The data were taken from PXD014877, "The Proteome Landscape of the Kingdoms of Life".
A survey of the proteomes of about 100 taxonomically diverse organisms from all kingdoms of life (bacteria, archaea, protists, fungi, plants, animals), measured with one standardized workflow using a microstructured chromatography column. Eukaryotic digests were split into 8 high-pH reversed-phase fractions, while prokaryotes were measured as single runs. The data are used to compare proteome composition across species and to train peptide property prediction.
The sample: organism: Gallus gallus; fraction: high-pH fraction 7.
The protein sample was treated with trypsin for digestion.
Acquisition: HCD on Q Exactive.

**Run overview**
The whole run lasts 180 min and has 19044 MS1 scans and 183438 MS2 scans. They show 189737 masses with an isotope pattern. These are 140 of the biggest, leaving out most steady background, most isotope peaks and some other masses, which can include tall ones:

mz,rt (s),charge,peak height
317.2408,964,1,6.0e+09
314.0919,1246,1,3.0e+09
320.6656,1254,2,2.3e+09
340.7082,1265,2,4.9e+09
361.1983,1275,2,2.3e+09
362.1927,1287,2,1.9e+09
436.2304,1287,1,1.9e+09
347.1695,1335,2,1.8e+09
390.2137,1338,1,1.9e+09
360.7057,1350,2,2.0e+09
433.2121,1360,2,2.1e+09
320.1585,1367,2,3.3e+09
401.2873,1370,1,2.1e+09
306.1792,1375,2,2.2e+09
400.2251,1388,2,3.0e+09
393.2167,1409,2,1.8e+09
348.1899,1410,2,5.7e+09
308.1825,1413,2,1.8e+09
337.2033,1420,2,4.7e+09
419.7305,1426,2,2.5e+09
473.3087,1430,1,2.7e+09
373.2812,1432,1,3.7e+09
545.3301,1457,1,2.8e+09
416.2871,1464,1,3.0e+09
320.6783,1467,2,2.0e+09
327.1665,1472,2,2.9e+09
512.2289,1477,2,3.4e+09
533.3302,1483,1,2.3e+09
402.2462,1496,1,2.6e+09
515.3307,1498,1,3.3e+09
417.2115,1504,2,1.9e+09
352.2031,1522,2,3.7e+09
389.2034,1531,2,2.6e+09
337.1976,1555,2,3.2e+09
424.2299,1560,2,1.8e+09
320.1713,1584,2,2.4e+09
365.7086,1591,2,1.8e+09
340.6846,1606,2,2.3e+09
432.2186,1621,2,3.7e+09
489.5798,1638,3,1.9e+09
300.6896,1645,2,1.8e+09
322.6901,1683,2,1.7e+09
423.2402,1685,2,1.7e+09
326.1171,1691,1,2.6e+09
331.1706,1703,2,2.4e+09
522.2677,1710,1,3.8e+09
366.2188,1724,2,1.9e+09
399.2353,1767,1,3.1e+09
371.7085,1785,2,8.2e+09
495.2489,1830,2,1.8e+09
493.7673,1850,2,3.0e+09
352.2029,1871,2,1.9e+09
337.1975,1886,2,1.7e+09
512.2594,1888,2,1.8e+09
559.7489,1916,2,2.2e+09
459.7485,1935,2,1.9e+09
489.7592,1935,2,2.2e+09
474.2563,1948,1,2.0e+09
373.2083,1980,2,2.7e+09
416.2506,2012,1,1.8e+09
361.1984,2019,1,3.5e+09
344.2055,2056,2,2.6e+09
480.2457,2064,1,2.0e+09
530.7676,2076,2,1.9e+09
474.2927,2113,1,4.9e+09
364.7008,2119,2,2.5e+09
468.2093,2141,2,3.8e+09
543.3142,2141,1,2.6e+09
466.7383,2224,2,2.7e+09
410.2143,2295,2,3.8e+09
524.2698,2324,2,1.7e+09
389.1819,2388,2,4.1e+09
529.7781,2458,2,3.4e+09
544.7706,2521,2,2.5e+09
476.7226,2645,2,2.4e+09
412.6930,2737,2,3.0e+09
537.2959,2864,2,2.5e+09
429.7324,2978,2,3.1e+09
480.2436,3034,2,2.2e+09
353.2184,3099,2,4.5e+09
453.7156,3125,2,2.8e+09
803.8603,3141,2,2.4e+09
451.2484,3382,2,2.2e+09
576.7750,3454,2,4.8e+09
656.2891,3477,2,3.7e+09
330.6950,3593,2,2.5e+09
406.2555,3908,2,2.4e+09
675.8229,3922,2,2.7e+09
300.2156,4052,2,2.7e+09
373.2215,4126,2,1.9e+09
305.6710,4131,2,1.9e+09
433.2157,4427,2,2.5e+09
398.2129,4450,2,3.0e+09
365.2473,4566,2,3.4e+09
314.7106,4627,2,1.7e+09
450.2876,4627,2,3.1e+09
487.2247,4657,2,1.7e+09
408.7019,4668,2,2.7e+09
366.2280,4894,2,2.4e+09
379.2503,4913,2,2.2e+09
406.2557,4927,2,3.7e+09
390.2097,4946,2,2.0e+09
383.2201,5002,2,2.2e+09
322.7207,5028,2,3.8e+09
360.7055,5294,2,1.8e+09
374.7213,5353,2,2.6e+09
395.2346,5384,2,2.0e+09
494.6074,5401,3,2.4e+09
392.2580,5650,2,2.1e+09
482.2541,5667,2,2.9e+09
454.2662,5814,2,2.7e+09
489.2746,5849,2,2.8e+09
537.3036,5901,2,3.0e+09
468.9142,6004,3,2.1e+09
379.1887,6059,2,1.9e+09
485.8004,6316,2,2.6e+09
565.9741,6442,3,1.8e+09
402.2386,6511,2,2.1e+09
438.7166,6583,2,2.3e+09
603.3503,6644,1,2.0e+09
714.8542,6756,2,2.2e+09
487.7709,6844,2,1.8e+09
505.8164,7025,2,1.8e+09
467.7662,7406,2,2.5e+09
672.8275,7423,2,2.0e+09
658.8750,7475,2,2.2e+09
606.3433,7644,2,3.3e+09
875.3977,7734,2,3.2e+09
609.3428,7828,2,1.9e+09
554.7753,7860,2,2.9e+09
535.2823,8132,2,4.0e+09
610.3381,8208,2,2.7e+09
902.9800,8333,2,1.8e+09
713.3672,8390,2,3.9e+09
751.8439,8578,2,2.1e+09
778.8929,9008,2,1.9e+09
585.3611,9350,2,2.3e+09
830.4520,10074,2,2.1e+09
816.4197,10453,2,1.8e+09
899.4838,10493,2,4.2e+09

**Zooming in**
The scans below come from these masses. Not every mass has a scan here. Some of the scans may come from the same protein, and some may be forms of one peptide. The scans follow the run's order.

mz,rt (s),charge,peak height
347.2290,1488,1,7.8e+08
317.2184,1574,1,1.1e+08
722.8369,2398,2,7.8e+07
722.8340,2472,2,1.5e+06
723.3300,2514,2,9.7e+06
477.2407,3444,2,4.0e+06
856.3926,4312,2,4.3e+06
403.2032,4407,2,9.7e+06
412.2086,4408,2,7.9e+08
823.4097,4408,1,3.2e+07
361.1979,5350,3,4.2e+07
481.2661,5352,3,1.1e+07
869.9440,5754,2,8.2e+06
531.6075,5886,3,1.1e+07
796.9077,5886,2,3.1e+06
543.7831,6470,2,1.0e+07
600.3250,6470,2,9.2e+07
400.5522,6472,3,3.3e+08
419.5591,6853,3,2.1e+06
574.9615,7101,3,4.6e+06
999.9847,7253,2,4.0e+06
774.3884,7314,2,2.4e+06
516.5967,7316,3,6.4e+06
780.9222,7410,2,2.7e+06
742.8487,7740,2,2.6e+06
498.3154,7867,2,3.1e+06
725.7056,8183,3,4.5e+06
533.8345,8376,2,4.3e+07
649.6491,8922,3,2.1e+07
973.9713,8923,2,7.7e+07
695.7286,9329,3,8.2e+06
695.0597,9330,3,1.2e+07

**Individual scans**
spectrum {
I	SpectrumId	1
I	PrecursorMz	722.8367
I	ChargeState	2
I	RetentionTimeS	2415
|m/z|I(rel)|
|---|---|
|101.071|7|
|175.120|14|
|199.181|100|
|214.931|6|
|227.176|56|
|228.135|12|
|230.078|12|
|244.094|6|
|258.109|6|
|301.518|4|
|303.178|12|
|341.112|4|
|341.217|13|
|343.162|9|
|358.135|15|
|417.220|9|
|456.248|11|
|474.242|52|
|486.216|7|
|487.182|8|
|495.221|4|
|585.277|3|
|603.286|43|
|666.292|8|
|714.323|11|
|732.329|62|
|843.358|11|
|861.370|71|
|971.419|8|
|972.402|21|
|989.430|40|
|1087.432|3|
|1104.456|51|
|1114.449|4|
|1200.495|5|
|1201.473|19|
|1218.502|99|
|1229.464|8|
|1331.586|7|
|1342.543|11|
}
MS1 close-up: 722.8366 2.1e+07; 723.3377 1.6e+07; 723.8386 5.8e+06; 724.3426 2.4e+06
ID: LLNDQEEEGNQR (prob. 99%)
From: T-cell acute lymphocytic leukemia protein 1 homolog (TAL1, P24899)
Fragment annotation: 101.071 Imm-Q; 175.120 y1; 199.181 a2; 227.176 b2; 228.135 int. LN; 230.078 int. ND; 244.094 int. DQ; 258.109 int. QE; 303.178 y2; 341.217 b3; 343.162 int. LND; 358.135 int. NDQ; 417.220 y3; 456.248 b4; 474.242 y4; 486.216 y8-H2O(2+); 487.182 int. NDQE; 495.221 y8(2+); 585.277 y5-H2O; 603.286 y5; 666.292 y11(2+); 714.323 prec-NH3(2+); 732.329 y6; 843.358 y7-H2O; 861.370 y7; 972.402 y8-NH3; 989.430 y8; 1087.432 y9-NH3; 1104.456 y9; 1200.495 y10-H2O; 1201.473 y10-NH3; 1218.502 y10; 1331.586 y11

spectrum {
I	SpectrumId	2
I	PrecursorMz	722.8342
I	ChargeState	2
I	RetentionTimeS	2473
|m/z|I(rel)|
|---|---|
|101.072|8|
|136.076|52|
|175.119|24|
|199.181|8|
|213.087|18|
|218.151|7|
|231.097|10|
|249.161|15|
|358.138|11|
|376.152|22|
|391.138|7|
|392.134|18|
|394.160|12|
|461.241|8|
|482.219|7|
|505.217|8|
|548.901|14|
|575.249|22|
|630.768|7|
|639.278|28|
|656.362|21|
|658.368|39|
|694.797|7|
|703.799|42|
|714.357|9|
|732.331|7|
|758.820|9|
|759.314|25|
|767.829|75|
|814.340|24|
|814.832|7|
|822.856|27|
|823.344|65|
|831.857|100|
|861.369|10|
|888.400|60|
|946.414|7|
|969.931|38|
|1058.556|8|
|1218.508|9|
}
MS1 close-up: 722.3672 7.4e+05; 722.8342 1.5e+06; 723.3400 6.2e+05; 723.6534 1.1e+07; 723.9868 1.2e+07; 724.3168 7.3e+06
Same precursor as scan 1. Recurring here: that scan's y1, y6, y7 and y10.
ID: LLNDQEEEGNQR (prob. 90%)
From: T-cell acute lymphocytic leukemia protein 1 homolog (TAL1, P24899)
Fragment annotation: 101.072 Imm-Q; 175.119 y1; 199.181 a2; 732.331 y6; 861.369 y7; 1218.508 y10

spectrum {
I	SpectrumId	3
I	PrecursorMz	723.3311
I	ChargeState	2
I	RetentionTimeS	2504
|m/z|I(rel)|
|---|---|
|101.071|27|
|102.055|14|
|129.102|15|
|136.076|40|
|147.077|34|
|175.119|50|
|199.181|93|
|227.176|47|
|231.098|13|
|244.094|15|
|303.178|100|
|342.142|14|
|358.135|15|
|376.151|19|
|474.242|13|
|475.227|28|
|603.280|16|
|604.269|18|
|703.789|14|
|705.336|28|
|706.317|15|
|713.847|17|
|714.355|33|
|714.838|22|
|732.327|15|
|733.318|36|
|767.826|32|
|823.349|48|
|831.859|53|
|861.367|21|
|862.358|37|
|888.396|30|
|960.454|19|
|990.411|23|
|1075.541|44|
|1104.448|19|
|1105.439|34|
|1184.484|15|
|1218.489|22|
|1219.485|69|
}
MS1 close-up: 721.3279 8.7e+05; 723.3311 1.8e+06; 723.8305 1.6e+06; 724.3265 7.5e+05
Compared with scan 1, the neutral mass is about 0.99 Da heavier. Recurring here: that scan's b2, y1 and y2. Moved by the same mass: that scan's y4 to 475.227, y5 to 604.269, y6 to 733.318, y7 to 862.358, y8 to 990.411.
ID: LLNDQEEEGN(+0.98)QR (prob. 95%)
From: T-cell acute lymphocytic leukemia protein 1 homolog (TAL1, P24899)
Fragment annotation: 101.071 Imm-Q; 102.055 Imm-E; 175.119 y1; 199.181 a2; 227.176 b2; 244.094 int. DQ; 303.178 y2; 358.135 int. NDQ; 475.227 y4; 604.269 y5; 733.318 y6; 862.358 y7; 990.411 y8; 1105.439 y9; 1219.485 y10

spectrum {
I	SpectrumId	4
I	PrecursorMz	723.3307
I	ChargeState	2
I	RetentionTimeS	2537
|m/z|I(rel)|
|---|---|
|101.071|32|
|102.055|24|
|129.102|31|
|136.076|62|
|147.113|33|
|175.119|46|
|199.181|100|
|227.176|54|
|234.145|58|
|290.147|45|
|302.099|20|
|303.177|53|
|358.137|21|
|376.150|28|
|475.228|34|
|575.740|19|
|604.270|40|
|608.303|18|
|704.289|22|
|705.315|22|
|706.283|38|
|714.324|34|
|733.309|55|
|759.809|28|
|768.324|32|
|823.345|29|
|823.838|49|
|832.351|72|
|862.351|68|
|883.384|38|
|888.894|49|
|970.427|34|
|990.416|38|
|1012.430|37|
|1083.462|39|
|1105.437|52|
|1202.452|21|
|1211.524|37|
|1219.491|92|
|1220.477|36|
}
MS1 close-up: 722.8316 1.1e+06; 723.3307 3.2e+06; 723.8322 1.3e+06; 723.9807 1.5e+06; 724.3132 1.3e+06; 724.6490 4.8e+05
Same precursor as scan 3. Recurring here: scan 3's y2, y4, y5, y6, y7, y8, y9 and y10.
ID: LLNDQEEEGN(+0.98)QR (prob. 95%)
From: T-cell acute lymphocytic leukemia protein 1 homolog (TAL1, P24899)
Fragment annotation: 101.071 Imm-Q; 102.055 Imm-E; 175.119 y1; 199.181 a2; 227.176 b2; 302.099 int. EGN(+0.98); 303.177 y2; 358.137 int. NDQ; 475.228 y4; 604.270 y5; 714.324 prec-H2O(2+); 733.309 y6; 862.351 y7; 990.416 y8; 1105.437 y9; 1202.452 y10-NH3; 1219.491 y10

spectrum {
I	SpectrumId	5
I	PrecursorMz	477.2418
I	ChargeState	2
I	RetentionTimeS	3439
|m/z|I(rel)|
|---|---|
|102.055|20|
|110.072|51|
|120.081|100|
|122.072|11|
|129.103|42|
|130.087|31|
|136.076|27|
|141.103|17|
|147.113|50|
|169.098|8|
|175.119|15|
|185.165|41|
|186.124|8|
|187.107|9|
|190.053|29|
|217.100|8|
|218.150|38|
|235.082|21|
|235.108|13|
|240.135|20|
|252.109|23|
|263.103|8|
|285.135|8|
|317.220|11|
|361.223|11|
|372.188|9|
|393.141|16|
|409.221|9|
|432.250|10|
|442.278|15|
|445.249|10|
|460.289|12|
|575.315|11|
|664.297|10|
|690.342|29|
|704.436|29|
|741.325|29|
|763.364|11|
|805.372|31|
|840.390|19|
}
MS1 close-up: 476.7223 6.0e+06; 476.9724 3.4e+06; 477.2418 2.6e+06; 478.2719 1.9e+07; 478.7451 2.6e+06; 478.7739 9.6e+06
ID: LVNDYMAK (prob. 98%)
From: S-(hydroxymethyl)glutathione dehydrogenase (RCJMB04_12i19, Q5ZK81)
Fragment annotation: 129.103 y1-H2O; 130.087 y1-NH3; 136.076 Imm-Y; 147.113 y1; 185.165 a2; 218.150 y2; 393.141 int. NDY; 741.325 y6; 840.390 y7
Another precursor seems to contribute: FDDDVVSR, charge 2, m/z 476.72; its peaks: 175.119 y1; 263.103 b2; 460.289 y4; 575.315 y5; 690.342 y6; 805.372 y7

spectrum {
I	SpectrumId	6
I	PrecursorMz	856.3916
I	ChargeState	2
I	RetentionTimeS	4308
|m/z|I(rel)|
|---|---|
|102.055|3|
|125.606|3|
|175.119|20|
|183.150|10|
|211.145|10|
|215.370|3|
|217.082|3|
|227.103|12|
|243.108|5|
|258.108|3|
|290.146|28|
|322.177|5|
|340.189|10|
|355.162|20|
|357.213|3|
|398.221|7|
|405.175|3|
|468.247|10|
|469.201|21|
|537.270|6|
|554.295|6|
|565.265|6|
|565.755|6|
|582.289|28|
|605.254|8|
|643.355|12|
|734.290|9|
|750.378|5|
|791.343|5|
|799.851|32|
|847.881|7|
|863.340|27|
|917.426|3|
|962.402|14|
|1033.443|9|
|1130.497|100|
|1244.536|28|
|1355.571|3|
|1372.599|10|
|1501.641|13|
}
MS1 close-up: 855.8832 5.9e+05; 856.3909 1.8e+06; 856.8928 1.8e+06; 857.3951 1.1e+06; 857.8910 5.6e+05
ID: LPEQNPAVEEAEDDR (prob. 99%)
From: Solute carrier family 38 member 10 (SLC38A10, A0A8V1AMI5)
Fragment annotation: 102.055 Imm-E; 175.119 y1; 183.150 a2; 211.145 b2; 227.103 int. PE; 243.108 int. QN; 258.108 int. EQ; 290.146 y2; 322.177 b3-H2O; 340.189 b3; 355.162 int. PEQ; 405.175 y3; 468.247 b4; 469.201 int. PEQN; 554.295 a5; 565.265 b5-NH3; 565.755 y10(2+); 582.289 b5; 605.254 y5; 734.290 y6; 750.378 b7; 791.343 y14-NH3(2+); 799.851 y14(2+); 847.881 prec-NH3(2+); 863.340 y7; 962.402 y8; 1033.443 y9; 1130.497 y10; 1244.536 y11; 1355.571 y12-NH3; 1372.599 y12; 1501.641 y13

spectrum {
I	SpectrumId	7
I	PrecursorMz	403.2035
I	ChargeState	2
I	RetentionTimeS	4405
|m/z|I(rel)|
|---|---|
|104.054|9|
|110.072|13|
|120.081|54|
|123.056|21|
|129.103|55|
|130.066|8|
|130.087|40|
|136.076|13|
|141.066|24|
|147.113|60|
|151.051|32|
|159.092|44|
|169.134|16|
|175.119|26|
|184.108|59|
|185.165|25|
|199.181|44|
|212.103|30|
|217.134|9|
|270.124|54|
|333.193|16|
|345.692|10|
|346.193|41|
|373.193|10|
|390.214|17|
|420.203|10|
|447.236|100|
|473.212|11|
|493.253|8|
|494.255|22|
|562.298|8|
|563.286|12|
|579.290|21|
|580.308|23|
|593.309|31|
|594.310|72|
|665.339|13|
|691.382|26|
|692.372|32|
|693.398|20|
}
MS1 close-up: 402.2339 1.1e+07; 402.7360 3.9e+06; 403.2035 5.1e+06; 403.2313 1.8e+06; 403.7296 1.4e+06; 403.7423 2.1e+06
ID: GT(-18.01)AFGGWK (prob. 90%)
From: S-(hydroxymethyl)glutathione dehydrogenase (RCJMB04_12i19, Q5ZK81) (or a close relative)
Fragment annotation: 120.081 Imm-F; 123.056 b2-H2O; 129.103 y1-H2O; 130.087 y1-NH3; 141.066 b2; 147.113 y1; 159.092 Imm-W; 184.108 a3; 212.103 b3; 333.193 y2; 390.214 y3; 447.236 y4; 473.212 b6; 594.310 y5; 665.339 y6

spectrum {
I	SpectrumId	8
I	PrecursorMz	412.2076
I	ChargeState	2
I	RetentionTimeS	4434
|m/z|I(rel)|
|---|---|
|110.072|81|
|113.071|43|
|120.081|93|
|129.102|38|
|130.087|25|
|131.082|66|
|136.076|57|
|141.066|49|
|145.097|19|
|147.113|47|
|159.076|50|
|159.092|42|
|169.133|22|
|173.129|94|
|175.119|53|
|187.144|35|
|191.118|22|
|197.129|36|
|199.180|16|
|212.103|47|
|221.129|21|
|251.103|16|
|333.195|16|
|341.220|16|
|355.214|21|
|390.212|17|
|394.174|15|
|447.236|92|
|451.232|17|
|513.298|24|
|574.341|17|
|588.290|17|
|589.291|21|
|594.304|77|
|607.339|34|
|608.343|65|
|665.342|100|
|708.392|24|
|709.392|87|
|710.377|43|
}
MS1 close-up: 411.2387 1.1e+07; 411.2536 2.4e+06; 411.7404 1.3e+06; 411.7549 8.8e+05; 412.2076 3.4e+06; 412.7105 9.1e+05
Relative to scan 7, this peptide measures about 18.01 Da heavier. Recurring here: that scan's y1, y2, y3, y4, y5 and y6. Shifted by that mass: that scan's b2 to 159.076.
ID: GTAFGGWK (prob. 99%)
From: S-(hydroxymethyl)glutathione dehydrogenase (RCJMB04_12i19, Q5ZK81) (or a close relative)
Fragment annotation: 120.081 Imm-F; 129.102 y1-H2O; 130.087 y1-NH3; 131.082 a2; 141.066 b2-H2O; 147.113 y1; 159.076 b2; 159.092 Imm-W; 212.103 b3-H2O; 333.195 y2; 390.212 y3; 447.236 y4; 594.304 y5; 665.342 y6

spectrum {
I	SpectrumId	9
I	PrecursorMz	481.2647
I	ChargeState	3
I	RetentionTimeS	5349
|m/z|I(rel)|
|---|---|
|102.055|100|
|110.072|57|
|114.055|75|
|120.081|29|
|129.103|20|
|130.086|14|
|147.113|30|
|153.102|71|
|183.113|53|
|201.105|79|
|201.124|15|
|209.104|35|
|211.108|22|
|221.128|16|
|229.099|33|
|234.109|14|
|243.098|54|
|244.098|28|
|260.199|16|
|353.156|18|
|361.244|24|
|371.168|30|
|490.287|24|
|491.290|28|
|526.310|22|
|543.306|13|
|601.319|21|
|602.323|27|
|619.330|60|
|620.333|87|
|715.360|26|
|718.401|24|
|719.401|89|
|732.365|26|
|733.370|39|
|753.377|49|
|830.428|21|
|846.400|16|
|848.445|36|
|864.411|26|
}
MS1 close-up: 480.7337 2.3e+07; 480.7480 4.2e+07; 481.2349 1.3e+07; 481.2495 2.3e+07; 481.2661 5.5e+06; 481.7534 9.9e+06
ID: INEAFDLLHK(+57.02)GK (prob. 25%) or INEAFDLLH(+57.02)KGK (prob. 10%)
The doubt is over which residue is modified.
From: S-(hydroxymethyl)glutathione dehydrogenase (RCJMB04_12i19, Q5ZK81), if the peptide is right
Fragment annotation (best match): 102.055 Imm-E; 110.072 Imm-H; 120.081 Imm-F; 129.103 y1-H2O; 130.086 y1-NH3; 147.113 y1; 211.108 b2-NH3; 526.310 y4; 543.306 y9(2+)

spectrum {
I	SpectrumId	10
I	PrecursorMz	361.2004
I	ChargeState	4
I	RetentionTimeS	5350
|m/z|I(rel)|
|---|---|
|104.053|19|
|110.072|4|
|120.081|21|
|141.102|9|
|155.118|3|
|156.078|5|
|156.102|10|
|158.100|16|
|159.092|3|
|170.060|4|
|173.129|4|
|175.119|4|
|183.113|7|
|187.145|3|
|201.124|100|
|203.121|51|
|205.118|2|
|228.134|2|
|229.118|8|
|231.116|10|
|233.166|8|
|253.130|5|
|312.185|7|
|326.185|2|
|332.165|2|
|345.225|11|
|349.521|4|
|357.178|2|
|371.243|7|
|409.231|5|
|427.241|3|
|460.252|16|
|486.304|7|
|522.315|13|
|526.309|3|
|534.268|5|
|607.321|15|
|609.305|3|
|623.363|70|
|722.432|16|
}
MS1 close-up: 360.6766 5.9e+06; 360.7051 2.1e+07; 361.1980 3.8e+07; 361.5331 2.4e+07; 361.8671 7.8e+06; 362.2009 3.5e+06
ID: not identified

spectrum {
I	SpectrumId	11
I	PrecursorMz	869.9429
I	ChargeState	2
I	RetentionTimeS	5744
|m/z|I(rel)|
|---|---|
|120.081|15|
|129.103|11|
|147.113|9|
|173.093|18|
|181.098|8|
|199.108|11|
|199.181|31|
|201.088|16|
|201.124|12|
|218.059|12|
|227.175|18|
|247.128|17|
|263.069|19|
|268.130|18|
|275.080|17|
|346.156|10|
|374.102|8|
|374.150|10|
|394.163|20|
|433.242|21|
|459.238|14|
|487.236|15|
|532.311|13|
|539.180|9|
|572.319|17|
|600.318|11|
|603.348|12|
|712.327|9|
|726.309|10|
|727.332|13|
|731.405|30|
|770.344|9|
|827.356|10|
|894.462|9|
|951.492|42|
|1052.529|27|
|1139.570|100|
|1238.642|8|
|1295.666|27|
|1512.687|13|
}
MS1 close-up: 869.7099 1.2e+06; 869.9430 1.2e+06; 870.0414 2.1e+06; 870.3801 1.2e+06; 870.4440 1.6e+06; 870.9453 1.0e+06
ID: LLGC(+57.02)GVSTGYGAAVNTAK (prob. 99%)
From: S-(hydroxymethyl)glutathione dehydrogenase (RCJMB04_12i19, Q5ZK81)
Fragment annotation: 129.103 y1-H2O; 147.113 y1; 173.093 int. TA; 199.181 a2; 201.124 y2-NH3; 218.059 int. GC(+57.02); 227.175 b2; 275.080 int. GC(+57.02)G; 374.150 int. GC(+57.02)GV; 433.242 y4; 532.311 y5; 572.319 a6; 600.318 b6; 603.348 y6; 731.405 y8; 894.462 y9; 951.492 y10; 1052.529 y11; 1139.570 y12; 1238.642 y13; 1295.666 y14

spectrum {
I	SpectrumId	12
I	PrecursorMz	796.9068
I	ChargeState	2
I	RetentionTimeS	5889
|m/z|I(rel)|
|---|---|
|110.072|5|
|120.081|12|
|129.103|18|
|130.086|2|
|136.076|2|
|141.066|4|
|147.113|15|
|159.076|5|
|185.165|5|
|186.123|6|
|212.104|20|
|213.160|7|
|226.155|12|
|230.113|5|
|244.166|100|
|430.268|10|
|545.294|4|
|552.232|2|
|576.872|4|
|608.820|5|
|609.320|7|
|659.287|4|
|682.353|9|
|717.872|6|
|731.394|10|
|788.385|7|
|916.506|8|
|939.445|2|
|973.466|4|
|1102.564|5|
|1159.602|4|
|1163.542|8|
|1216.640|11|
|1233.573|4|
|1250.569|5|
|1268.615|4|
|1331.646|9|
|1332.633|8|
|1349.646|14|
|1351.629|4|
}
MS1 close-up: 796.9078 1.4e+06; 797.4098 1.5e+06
Against scan 8, this peptide measures about 769.40 Da heavier. The peaks in common include that scan's b2 and y1. Moved by the same mass: scan 8's y3 to 1159.602 (y10 here), y4 to 1216.640 (y11 here).
ID: GTAFGGWK(+57.02)SVDSVPK (prob. 90%)
From: S-(hydroxymethyl)glutathione dehydrogenase (RCJMB04_12i19, Q5ZK81)
Fragment annotation: 120.081 Imm-F; 129.103 y1-H2O; 130.086 y1-NH3; 141.066 b2-H2O; 147.113 y1; 159.076 b2; 212.104 b3-H2O; 226.155 y2-H2O; 230.113 b3; 244.166 y2; 430.268 y4; 545.294 y5; 608.820 y11(2+); 609.320 y11(2+)+i; 659.287 b7-H2O; 682.353 y12(2+); 717.872 y13(2+); 731.394 y7; 788.385 prec-NH3(2+); 916.506 y8; 1159.602 y10; 1163.542 b11; 1216.640 y11; 1250.569 b12; 1331.646 b13-H2O; 1332.633 b13-NH3; 1349.646 b13

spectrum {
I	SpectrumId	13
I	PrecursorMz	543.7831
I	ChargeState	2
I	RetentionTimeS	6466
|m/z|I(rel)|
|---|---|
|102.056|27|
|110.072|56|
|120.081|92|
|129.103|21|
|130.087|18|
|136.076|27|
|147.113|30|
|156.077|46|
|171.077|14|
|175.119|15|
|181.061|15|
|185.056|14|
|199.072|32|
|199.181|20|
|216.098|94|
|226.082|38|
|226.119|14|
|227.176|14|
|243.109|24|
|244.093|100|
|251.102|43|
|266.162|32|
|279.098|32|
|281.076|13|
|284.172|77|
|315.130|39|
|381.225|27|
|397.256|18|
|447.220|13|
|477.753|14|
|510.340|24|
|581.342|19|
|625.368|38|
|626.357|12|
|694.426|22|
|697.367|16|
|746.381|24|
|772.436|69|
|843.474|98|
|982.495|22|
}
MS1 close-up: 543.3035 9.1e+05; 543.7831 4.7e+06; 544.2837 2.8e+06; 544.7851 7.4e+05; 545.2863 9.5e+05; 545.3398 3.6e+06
ID: NEAFDLLHK (prob. 99%)
From: S-(hydroxymethyl)glutathione dehydrogenase (RCJMB04_12i19, Q5ZK81)
Fragment annotation: 102.056 Imm-E; 110.072 Imm-H; 120.081 Imm-F; 129.103 y1-H2O; 130.087 y1-NH3; 147.113 y1; 199.181 int. LL-CO; 216.098 a2; 226.082 b2-H2O; 227.176 int. LL; 244.093 b2; 266.162 y2-H2O; 284.172 y2; 315.130 b3; 397.256 y3; 477.753 y8-H2O(2+); 510.340 y4; 625.368 y5; 772.436 y6; 843.474 y7

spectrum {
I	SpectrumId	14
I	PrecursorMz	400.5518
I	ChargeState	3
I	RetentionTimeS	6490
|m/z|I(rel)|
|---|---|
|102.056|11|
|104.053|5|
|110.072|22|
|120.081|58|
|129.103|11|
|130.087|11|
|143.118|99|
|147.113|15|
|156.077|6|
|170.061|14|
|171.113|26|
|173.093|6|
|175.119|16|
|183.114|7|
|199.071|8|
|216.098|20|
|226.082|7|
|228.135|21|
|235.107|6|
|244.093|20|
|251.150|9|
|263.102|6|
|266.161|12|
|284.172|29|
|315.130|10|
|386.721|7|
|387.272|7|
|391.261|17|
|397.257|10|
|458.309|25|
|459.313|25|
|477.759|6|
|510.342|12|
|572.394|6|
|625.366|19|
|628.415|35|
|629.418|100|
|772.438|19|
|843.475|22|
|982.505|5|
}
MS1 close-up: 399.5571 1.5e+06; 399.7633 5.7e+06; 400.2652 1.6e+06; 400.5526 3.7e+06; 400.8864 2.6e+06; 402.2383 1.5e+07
Compared with scan 13, this peptide measures about 113.08 Da heavier. Recurring here: that scan's y1, y2, y3, y4, y5, y6 and y7.
ID: INEAFDLLHK (prob. 99%)
From: S-(hydroxymethyl)glutathione dehydrogenase (RCJMB04_12i19, Q5ZK81)
Fragment annotation: 102.056 Imm-E; 110.072 Imm-H; 120.081 Imm-F; 129.103 y1-H2O; 130.087 y1-NH3; 147.113 y1; 228.135 b2; 266.161 y2-H2O; 284.172 y2; 315.130 int. NEA; 386.721 y6(2+); 397.257 y3; 477.759 y8-H2O(2+); 510.342 y4; 625.366 y5; 772.438 y6; 843.475 y7

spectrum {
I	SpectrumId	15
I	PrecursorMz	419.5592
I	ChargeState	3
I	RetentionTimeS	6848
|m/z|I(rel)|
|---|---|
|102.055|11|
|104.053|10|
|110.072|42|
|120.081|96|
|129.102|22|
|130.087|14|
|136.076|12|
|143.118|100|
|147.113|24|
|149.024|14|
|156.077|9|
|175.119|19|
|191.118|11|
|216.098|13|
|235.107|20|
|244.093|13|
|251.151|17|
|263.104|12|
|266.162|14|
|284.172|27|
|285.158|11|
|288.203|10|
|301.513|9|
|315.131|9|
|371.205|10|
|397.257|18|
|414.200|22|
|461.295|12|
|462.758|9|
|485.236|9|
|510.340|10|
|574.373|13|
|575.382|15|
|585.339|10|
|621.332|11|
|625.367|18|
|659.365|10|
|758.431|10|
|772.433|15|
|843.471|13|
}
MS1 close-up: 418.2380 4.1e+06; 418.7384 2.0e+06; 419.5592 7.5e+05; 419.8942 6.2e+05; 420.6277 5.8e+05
Compared with scan 14, this peptide measures about 57.02 Da heavier. Shared peaks include scan 14's y1, y2, y3, y4, y5, y6 and y7. Shifted by that mass: scan 14's b2 to 285.158.
ID: (+57.02)-INEAFDLLHK (prob. 75%)
From: S-(hydroxymethyl)glutathione dehydrogenase (RCJMB04_12i19, Q5ZK81), if the peptide is right
Fragment annotation: 102.055 Imm-E; 110.072 Imm-H; 120.081 Imm-F; 129.102 y1-H2O; 130.087 y1-NH3; 143.118 a1; 147.113 y1; 216.098 int. NE-CO; 235.107 int. FD-CO; 244.093 int. NE; 251.151 int. LH; 263.104 int. FD; 266.162 y2-H2O; 284.172 y2; 285.158 b2; 315.131 int. NEA; 397.257 y3; 414.200 b3; 485.236 b4; 510.340 y4; 625.367 y5; 772.433 y6; 843.471 y7

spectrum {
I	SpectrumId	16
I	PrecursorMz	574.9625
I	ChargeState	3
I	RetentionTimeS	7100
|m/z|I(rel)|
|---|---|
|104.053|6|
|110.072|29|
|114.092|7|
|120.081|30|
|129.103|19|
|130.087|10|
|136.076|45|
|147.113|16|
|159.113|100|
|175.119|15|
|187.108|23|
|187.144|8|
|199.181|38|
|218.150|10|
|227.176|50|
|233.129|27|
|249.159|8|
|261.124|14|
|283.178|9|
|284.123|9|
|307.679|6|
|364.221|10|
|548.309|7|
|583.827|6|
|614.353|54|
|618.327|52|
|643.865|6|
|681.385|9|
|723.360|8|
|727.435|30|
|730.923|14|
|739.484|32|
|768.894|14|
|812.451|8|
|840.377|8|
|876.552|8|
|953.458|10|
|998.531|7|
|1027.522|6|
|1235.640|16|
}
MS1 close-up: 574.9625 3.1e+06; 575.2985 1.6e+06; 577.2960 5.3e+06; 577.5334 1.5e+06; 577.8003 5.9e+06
ID: SVDSVPK(+57.02)LVNDYMAK (prob. 35%)
From: S-(hydroxymethyl)glutathione dehydrogenase (RCJMB04_12i19, Q5ZK81), if the peptide is right
Fragment annotation: 104.053 Imm-M; 129.103 y1-H2O; 130.087 y1-NH3; 136.076 Imm-Y; 147.113 y1; 159.113 a2; 187.108 b2; 218.150 y2; 283.178 int. PK(+57.02); 284.123 b3-H2O; 618.327 y10(2+); 768.894 y13(2+); 840.377 y7; 953.458 y8; 1235.640 y10

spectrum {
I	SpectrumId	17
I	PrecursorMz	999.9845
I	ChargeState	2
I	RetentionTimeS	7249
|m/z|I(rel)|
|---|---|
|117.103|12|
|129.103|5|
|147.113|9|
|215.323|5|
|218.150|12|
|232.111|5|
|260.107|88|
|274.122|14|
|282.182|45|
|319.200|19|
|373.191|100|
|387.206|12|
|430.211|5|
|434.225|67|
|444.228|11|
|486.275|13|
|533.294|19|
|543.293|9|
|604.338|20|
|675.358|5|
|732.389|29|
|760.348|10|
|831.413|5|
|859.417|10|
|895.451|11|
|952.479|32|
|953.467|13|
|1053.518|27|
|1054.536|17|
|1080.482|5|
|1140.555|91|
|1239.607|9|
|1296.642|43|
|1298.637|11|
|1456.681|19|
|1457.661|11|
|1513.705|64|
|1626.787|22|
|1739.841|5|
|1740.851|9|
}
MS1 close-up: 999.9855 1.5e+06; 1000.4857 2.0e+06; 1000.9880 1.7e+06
ID: VC(+57.02)LLGC(+57.02)GVSTGYGAAVN(+0.98)TAK (prob. 99%)
From: S-(hydroxymethyl)glutathione dehydrogenase (RCJMB04_12i19, Q5ZK81)
Fragment annotation: 129.103 y1-H2O; 147.113 y1; 218.150 y2; 232.111 a2; 260.107 b2; 274.122 int. C(+57.02)L; 319.200 y3; 373.191 b3; 387.206 int. C(+57.02)LL; 434.225 y4; 444.228 int. C(+57.02)LLG; 486.275 b4; 533.294 y5; 543.293 b5; 604.338 y6; 675.358 y7; 732.389 y8; 760.348 b7; 859.417 b8; 895.451 y9; 952.479 y10; 1053.518 y11; 1140.555 y12; 1239.607 y13; 1296.642 y14; 1456.681 y15; 1513.705 y16; 1626.787 y17; 1739.841 y18; 1740.851 y18+i

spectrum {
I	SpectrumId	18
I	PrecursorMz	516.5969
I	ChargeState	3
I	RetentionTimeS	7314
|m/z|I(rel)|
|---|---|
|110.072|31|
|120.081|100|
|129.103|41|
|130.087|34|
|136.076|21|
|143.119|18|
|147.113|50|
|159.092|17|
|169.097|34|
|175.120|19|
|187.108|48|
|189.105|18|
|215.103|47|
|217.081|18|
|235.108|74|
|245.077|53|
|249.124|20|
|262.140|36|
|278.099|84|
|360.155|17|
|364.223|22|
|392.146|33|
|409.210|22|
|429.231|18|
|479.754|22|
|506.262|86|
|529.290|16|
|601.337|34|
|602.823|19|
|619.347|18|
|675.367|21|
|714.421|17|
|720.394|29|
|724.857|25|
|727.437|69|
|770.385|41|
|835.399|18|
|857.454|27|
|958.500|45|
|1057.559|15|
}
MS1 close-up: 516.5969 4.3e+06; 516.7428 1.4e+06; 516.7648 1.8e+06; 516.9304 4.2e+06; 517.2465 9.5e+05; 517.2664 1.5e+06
ID: VDEFVTHTLPFDK (prob. 99%)
From: S-(hydroxymethyl)glutathione dehydrogenase (RCJMB04_12i19, Q5ZK81)
Fragment annotation: 110.072 Imm-H; 120.081 Imm-F; 129.103 y1-H2O; 130.087 y1-NH3; 147.113 y1; 187.108 a2; 215.103 b2; 217.081 int. DE-CO; 245.077 int. DE; 262.140 y2; 360.155 int. PFD; 392.146 int. DEF; 409.210 y3; 429.231 y7(2+); 479.754 y8(2+); 506.262 y4; 529.290 y9(2+); 601.337 y5-H2O; 602.823 y10(2+); 619.347 y5; 720.394 y6; 724.857 y12(2+); 857.454 y7; 958.500 y8

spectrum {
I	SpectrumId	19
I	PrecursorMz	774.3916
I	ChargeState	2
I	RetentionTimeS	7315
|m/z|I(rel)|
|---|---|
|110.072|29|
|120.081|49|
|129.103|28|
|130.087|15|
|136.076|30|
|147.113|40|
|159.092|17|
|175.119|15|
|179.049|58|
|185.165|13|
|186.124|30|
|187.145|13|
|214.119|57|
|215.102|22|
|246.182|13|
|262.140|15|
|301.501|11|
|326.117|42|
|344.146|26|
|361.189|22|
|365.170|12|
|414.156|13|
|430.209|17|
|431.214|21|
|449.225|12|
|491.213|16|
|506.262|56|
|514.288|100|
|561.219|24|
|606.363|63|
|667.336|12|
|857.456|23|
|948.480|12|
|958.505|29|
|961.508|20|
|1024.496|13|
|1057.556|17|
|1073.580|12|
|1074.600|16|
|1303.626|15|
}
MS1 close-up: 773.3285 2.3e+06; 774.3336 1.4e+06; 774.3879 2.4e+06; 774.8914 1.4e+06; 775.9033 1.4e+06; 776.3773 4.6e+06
Same neutral mass as scan 18, in a different charge state and at about the same time. Shared peaks include that scan's b2, y1, y2, y4, y7 and y8.
ID: VDEFVTHTLPFDK (prob. 99%)
From: S-(hydroxymethyl)glutathione dehydrogenase (RCJMB04_12i19, Q5ZK81)
Fragment annotation: 110.072 Imm-H; 120.081 Imm-F; 129.103 y1-H2O; 130.087 y1-NH3; 147.113 y1; 215.102 b2; 262.140 y2; 344.146 b3; 491.213 b4; 506.262 y4; 667.336 y11(2+); 857.456 y7; 958.505 y8; 1024.496 b9-H2O; 1057.556 y9

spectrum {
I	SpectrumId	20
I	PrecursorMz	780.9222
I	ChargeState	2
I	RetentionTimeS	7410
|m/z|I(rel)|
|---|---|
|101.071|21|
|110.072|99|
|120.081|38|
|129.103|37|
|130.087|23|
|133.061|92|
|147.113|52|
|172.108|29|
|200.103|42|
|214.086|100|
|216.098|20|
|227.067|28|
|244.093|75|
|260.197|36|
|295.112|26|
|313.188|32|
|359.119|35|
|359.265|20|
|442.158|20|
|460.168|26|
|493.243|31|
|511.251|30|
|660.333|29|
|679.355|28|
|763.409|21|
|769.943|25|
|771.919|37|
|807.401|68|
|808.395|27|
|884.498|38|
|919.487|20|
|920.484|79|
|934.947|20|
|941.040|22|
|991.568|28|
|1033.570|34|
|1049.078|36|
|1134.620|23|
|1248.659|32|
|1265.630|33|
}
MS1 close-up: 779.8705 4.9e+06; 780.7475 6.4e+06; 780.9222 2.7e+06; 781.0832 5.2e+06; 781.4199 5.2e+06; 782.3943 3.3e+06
ID: QALNTLLFEQQQK (prob. 99%)
From: Solute carrier family 38 member 10 (SLC38A10, A0A8V1AMI5)
Fragment annotation: 101.071 a1; 120.081 Imm-F; 129.103 y1-H2O; 130.087 y1-NH3; 147.113 y1; 172.108 a2; 200.103 b2; 216.098 int. NT; 313.188 b3; 511.251 b5-NH3; 660.333 y5; 771.919 prec-H2O(2+); 807.401 y6; 884.498 b8-NH3; 920.484 y7; 1033.570 y8; 1134.620 y9; 1248.659 y10

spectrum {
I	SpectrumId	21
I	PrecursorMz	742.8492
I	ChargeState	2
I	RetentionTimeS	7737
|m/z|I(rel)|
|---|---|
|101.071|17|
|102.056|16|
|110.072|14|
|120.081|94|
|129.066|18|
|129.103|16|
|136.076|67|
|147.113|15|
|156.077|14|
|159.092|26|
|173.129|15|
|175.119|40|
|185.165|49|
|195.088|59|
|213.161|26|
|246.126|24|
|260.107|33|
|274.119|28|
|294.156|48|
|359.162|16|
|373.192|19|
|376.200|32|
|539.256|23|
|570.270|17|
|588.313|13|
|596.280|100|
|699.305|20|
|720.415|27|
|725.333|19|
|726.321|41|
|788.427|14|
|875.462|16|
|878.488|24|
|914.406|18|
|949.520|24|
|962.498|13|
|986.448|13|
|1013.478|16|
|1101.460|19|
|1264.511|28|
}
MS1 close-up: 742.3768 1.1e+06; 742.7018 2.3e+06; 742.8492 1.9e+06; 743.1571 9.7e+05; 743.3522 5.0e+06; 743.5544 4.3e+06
Relative to scan 17, this peptide measures about 514.27 Da lighter. Shared peaks include that scan's b2 and b3. Shifted by that mass: that scan's y11 to 539.256 (y6 here), y13 to 725.333 (y8 here).
ID: VC(+57.02)LLGC(+57.02)GVSTGYGAA (prob. 60%)
From: S-(hydroxymethyl)glutathione dehydrogenase (RCJMB04_12i19, Q5ZK81), if the peptide is right
Fragment annotation: 136.076 Imm-Y; 260.107 b2; 373.192 b3; 539.256 y6; 725.333 y8

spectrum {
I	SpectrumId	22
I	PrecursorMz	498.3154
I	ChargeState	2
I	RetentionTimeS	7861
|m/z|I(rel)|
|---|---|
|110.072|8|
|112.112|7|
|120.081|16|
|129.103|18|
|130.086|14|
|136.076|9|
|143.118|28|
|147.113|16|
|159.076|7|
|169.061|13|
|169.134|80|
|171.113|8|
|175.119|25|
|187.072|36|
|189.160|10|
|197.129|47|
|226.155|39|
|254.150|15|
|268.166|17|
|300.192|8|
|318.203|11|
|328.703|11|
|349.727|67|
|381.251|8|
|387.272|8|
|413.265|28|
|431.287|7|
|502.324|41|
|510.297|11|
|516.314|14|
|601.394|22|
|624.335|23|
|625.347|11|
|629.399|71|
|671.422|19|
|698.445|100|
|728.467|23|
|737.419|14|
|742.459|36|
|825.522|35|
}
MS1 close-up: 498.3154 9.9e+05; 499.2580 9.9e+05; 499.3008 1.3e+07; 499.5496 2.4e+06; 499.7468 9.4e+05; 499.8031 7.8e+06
ID: AVPVIELVR (prob. 99%)
From: T-cell acute lymphocytic leukemia protein 1 homolog (TAL1, P24899)
Fragment annotation: 143.118 a2; 171.113 b2; 175.119 y1; 268.166 b3; 387.272 y3; 413.265 y7(2+); 516.314 y4; 629.399 y5; 728.467 y6; 825.522 y7

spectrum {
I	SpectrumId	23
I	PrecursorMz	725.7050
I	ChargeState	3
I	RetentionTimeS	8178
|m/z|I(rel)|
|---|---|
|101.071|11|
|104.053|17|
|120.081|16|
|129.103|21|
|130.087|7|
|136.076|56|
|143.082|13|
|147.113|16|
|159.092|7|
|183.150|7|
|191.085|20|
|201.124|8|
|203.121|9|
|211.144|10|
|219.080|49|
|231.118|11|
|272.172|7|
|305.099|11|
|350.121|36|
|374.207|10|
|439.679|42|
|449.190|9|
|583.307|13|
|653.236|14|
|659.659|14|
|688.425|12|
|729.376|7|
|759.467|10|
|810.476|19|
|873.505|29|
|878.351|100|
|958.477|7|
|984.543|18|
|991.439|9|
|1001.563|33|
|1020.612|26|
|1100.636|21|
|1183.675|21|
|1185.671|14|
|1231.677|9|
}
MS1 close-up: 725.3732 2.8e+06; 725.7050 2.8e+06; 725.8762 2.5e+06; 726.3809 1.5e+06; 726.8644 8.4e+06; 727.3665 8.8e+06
ID: VKPGDTVIPLYIPQC(+57.02)GEC(+57.02)K as its M+1 isotope (prob. 90%)
From: S-(hydroxymethyl)glutathione dehydrogenase (RCJMB04_12i19, Q5ZK81)
Fragment annotation: 101.071 Imm-Q; 129.103 y1-H2O; 130.087 y1-NH3; 136.076 Imm-Y; 147.113 y1; 201.124 int. TV; 211.144 b2-NH3; 374.207 int. PLY; 439.679 y7(2+); 583.307 int. PGDTVI; 653.236 y5; 810.476 b8; 878.351 y7; 991.439 y8; 1020.612 b10; 1183.675 b11

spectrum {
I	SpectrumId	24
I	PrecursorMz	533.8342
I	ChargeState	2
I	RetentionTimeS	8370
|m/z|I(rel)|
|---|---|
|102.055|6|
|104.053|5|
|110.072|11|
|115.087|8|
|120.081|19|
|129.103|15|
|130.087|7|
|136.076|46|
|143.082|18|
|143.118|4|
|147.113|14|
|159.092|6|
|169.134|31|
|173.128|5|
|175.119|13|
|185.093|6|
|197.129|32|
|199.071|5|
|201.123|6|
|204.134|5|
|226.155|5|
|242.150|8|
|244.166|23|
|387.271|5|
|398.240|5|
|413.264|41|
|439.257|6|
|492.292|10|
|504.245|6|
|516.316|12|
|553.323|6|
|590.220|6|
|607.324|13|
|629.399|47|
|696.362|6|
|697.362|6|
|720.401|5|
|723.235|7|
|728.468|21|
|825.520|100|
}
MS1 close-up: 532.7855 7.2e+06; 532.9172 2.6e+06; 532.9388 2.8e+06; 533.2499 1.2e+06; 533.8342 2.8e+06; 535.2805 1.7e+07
Relative to scan 22, this peptide measures about 71.04 Da heavier. Shared peaks include that scan's y1, y3, y4, y5, y6, y7 and y7(2+). Moved by the same mass: scan 22's b2 to 242.150 (b3 here).
ID: AAVPVIELVR (prob. 99%)
From: T-cell acute lymphocytic leukemia protein 1 homolog (TAL1, P24899)
Fragment annotation: 102.055 Imm-E; 115.087 a2; 143.082 b2; 169.134 int. VP-CO; 175.119 y1; 197.129 int. VP; 242.150 b3; 387.271 y3; 413.264 y7(2+); 439.257 int. PVIE; 516.316 y4; 629.399 y5; 728.468 y6; 825.520 y7

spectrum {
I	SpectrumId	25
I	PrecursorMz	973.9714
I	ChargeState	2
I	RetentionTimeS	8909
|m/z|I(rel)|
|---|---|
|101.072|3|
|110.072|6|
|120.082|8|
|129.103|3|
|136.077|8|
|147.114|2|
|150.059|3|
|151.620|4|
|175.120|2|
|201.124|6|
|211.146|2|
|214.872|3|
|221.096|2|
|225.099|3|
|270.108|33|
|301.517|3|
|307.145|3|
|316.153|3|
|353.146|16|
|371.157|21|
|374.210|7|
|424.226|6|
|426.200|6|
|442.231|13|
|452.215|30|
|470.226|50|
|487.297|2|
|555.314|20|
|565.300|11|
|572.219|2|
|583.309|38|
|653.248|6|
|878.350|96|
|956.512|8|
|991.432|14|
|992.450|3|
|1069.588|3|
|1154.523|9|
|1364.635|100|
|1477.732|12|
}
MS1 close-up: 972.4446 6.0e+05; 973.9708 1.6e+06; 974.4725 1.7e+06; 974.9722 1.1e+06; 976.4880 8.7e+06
ID: PGDTVIPLYIPQC(+57.02)GEC(+57.02)K (prob. 99%)
From: S-(hydroxymethyl)glutathione dehydrogenase (RCJMB04_12i19, Q5ZK81)
Fragment annotation: 101.072 Imm-Q; 129.103 y1-H2O; 136.077 Imm-Y; 147.114 y1; 201.124 int. TV; 211.146 int. IP; 270.108 b3; 307.145 y2; 316.153 int. DTV; 353.146 b4-H2O; 371.157 b4; 374.210 int. PLY; 442.231 a5; 452.215 b5-H2O; 470.226 b5; 555.314 a6; 565.300 b6-H2O; 572.219 int. PQC(+57.02)GE; 583.309 b6; 653.248 y5; 878.350 y7; 956.512 b9; 991.432 y8; 1069.588 b10; 1364.635 y11; 1477.732 y12

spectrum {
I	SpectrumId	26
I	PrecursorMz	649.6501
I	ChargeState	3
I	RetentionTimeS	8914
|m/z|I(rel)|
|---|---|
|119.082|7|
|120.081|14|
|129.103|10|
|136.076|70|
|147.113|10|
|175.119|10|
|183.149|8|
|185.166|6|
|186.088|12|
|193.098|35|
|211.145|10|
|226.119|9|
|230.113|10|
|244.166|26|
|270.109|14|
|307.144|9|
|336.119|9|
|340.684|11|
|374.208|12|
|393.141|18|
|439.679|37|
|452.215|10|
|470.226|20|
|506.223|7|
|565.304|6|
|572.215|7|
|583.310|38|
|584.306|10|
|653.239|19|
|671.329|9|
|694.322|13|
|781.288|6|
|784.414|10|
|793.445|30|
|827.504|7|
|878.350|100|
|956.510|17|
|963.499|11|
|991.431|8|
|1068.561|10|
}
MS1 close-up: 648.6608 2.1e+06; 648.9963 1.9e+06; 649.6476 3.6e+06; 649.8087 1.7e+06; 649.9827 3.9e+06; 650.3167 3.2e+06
The same neutral mass as scan 25, in a different charge state and at about the same time. Shared peaks include scan 25's b5, b6, b9, y1, y2, y5, y7 and y8.
ID: PGDTVIPLYIPQC(+57.02)GEC(+57.02)K (prob. 99%)
From: S-(hydroxymethyl)glutathione dehydrogenase (RCJMB04_12i19, Q5ZK81)
Fragment annotation: 129.103 y1-H2O; 136.076 Imm-Y; 147.113 y1; 183.149 int. IP-CO; 211.145 int. IP; 226.119 int. PQ; 270.109 b3; 307.144 y2; 374.208 int. PLY; 439.679 y7(2+); 452.215 b5-H2O; 470.226 b5; 565.304 b6-H2O; 572.215 int. PQC(+57.02)GE; 583.310 b6; 653.239 y5; 793.445 b8; 878.350 y7; 956.510 b9; 991.431 y8

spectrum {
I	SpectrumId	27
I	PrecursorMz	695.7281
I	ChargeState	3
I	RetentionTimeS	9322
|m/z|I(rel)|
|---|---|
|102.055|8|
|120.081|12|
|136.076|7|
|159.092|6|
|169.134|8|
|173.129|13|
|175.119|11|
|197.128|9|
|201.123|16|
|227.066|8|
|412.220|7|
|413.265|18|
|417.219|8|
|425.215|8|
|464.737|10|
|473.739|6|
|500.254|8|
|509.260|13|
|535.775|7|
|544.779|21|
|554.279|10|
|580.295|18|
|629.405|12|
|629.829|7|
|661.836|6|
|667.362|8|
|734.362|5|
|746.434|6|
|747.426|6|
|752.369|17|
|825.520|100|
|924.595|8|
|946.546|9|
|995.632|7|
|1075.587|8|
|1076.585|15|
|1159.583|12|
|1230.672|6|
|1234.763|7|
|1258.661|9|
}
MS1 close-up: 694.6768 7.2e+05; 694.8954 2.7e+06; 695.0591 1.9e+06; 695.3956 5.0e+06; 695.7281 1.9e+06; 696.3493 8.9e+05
ID: EAGRPSPGPPAAAVPVIELVR as its M+2 isotope (prob. 90%)
From: T-cell acute lymphocytic leukemia protein 1 homolog (TAL1, P24899)
Fragment annotation: 102.055 a1; 169.134 int. VP-CO; 175.119 y1; 197.128 int. VP; 413.265 y7(2+); 425.215 b9(2+); 464.737 b10-H2O(2+); 473.739 b10(2+); 500.254 b11-H2O(2+); 509.260 b11(2+); 535.775 b12-H2O(2+); 544.779 b12(2+); 580.295 b13(2+); 629.405 y5; 629.829 b14(2+); 734.362 b8-H2O; 752.369 b8; 825.520 y7; 924.595 y8; 995.632 y9; 1159.583 b13; 1234.763 y12; 1258.661 b14

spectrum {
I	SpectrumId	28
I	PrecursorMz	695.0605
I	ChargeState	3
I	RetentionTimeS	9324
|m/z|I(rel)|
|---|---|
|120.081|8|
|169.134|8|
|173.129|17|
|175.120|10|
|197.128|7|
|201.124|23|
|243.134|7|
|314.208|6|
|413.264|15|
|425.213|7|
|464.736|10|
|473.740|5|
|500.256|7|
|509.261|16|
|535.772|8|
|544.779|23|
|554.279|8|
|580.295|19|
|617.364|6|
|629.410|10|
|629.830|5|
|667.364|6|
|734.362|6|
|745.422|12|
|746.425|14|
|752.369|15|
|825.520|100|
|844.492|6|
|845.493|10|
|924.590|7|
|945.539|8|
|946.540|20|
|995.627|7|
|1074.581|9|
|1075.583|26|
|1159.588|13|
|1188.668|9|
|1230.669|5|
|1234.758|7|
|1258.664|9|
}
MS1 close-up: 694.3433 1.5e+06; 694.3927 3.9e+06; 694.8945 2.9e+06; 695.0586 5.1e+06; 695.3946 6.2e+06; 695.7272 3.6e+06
Compared with scan 24, this peptide measures about 1016.51 Da heavier. Shared peaks include that scan's y1, y7 and y7(2+). Moved by the same mass: that scan's b2 to 1159.588 (b13 here), b3 to 1258.664 (b14 here).
ID: EAGRPSPGPPAAAVPVIELVR (prob. 90%)
From: T-cell acute lymphocytic leukemia protein 1 homolog (TAL1, P24899)
Fragment annotation: 169.134 int. VP-CO; 175.120 y1; 197.128 int. VP; 243.134 int. IE; 413.264 y7(2+); 425.213 b9(2+); 464.736 b10-H2O(2+); 473.740 b10(2+); 500.256 b11-H2O(2+); 509.261 b11(2+); 535.772 b12-H2O(2+); 544.779 b12(2+); 580.295 b13(2+); 629.830 b14(2+); 734.362 b8-H2O; 752.369 b8; 825.520 y7; 924.590 y8; 995.627 y9; 1159.588 b13; 1230.669 a14; 1234.758 y12; 1258.664 b14

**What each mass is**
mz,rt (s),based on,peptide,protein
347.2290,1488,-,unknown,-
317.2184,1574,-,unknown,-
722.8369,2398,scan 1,LLNDQEEEGNQR,TAL1
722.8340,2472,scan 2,LLNDQEEEGNQR,TAL1
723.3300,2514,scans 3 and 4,LLNDQEEEGN(+0.98)QR,TAL1
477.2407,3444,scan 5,LVNDYMAK,S-(hydroxymethyl)glutathione dehydrogenase (Q5ZK81)
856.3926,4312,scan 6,LPEQNPAVEEAEDDR,SLC38A10
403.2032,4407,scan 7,GT(-18.01)AFGGWK,S-(hydroxymethyl)glutathione dehydrogenase (Q5ZK81) (or a close relative)
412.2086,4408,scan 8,GTAFGGWK,S-(hydroxymethyl)glutathione dehydrogenase (Q5ZK81) (or a close relative)
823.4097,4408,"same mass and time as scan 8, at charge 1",GTAFGGWK,S-(hydroxymethyl)glutathione dehydrogenase (Q5ZK81) (or a close relative)
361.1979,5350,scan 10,unknown,-
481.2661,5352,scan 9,INEAFDLLHK(+57.02)GK (only a guess),"S-(hydroxymethyl)glutathione dehydrogenase (Q5ZK81), if the peptide is right"
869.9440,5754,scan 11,LLGC(+57.02)GVSTGYGAAVNTAK,S-(hydroxymethyl)glutathione dehydrogenase (Q5ZK81)
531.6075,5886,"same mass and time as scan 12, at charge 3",GTAFGGWK(+57.02)SVDSVPK,S-(hydroxymethyl)glutathione dehydrogenase (Q5ZK81)
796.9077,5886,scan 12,GTAFGGWK(+57.02)SVDSVPK,S-(hydroxymethyl)glutathione dehydrogenase (Q5ZK81)
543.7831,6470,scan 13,NEAFDLLHK,S-(hydroxymethyl)glutathione dehydrogenase (Q5ZK81)
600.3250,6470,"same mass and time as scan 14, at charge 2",INEAFDLLHK,S-(hydroxymethyl)glutathione dehydrogenase (Q5ZK81)
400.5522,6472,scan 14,INEAFDLLHK,S-(hydroxymethyl)glutathione dehydrogenase (Q5ZK81)
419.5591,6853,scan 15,(+57.02)-INEAFDLLHK (uncertain),"S-(hydroxymethyl)glutathione dehydrogenase (Q5ZK81), if the peptide is right"
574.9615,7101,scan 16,SVDSVPK(+57.02)LVNDYMAK (only a guess),"S-(hydroxymethyl)glutathione dehydrogenase (Q5ZK81), if the peptide is right"
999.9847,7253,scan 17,VC(+57.02)LLGC(+57.02)GVSTGYGAAVN(+0.98)TAK,S-(hydroxymethyl)glutathione dehydrogenase (Q5ZK81)
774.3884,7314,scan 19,VDEFVTHTLPFDK,S-(hydroxymethyl)glutathione dehydrogenase (Q5ZK81)
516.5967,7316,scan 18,VDEFVTHTLPFDK,S-(hydroxymethyl)glutathione dehydrogenase (Q5ZK81)
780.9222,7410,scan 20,QALNTLLFEQQQK,SLC38A10
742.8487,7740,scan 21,VC(+57.02)LLGC(+57.02)GVSTGYGAA (uncertain),"S-(hydroxymethyl)glutathione dehydrogenase (Q5ZK81), if the peptide is right"
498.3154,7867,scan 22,AVPVIELVR,TAL1
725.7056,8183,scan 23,VKPGDTVIPLYIPQC(+57.02)GEC(+57.02)K as its M+1 isotope,S-(hydroxymethyl)glutathione dehydrogenase (Q5ZK81)
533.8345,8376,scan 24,AAVPVIELVR,TAL1
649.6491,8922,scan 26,PGDTVIPLYIPQC(+57.02)GEC(+57.02)K,S-(hydroxymethyl)glutathione dehydrogenase (Q5ZK81)
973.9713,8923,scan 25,PGDTVIPLYIPQC(+57.02)GEC(+57.02)K,S-(hydroxymethyl)glutathione dehydrogenase (Q5ZK81)
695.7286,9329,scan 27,EAGRPSPGPPAAAVPVIELVR as its M+2 isotope,TAL1
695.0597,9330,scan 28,EAGRPSPGPPAAAVPVIELVR,TAL1

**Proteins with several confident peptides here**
- Scans 1, 2, 3, 4, 22, 24, 27 and 28: 4 peptides of T-cell acute lymphocytic leukemia protein 1 homolog (TAL1, P24899). These scans cover residues 55-75 and 234-245 of its 311 residues.
- Scans 5, 7, 8, 11, 12, 13, 14, 17, 18, 19, 23, 25 and 26: 10 peptides of S-(hydroxymethyl)glutathione dehydrogenase (RCJMB04_12i19, Q5ZK81). These scans cover residues 83-101, 169-188, 316-338 and 342-364 of its 374 residues. 1 of the peptides could also come from a close relative. Scans 9, 15, 16 and 21 may belong here too.
- Scans 6 and 20: 2 peptides of Solute carrier family 38 member 10 (SLC38A10, A0A8V1AMI5). These scans cover residues 294-306 and 427-441 of its 1129 residues.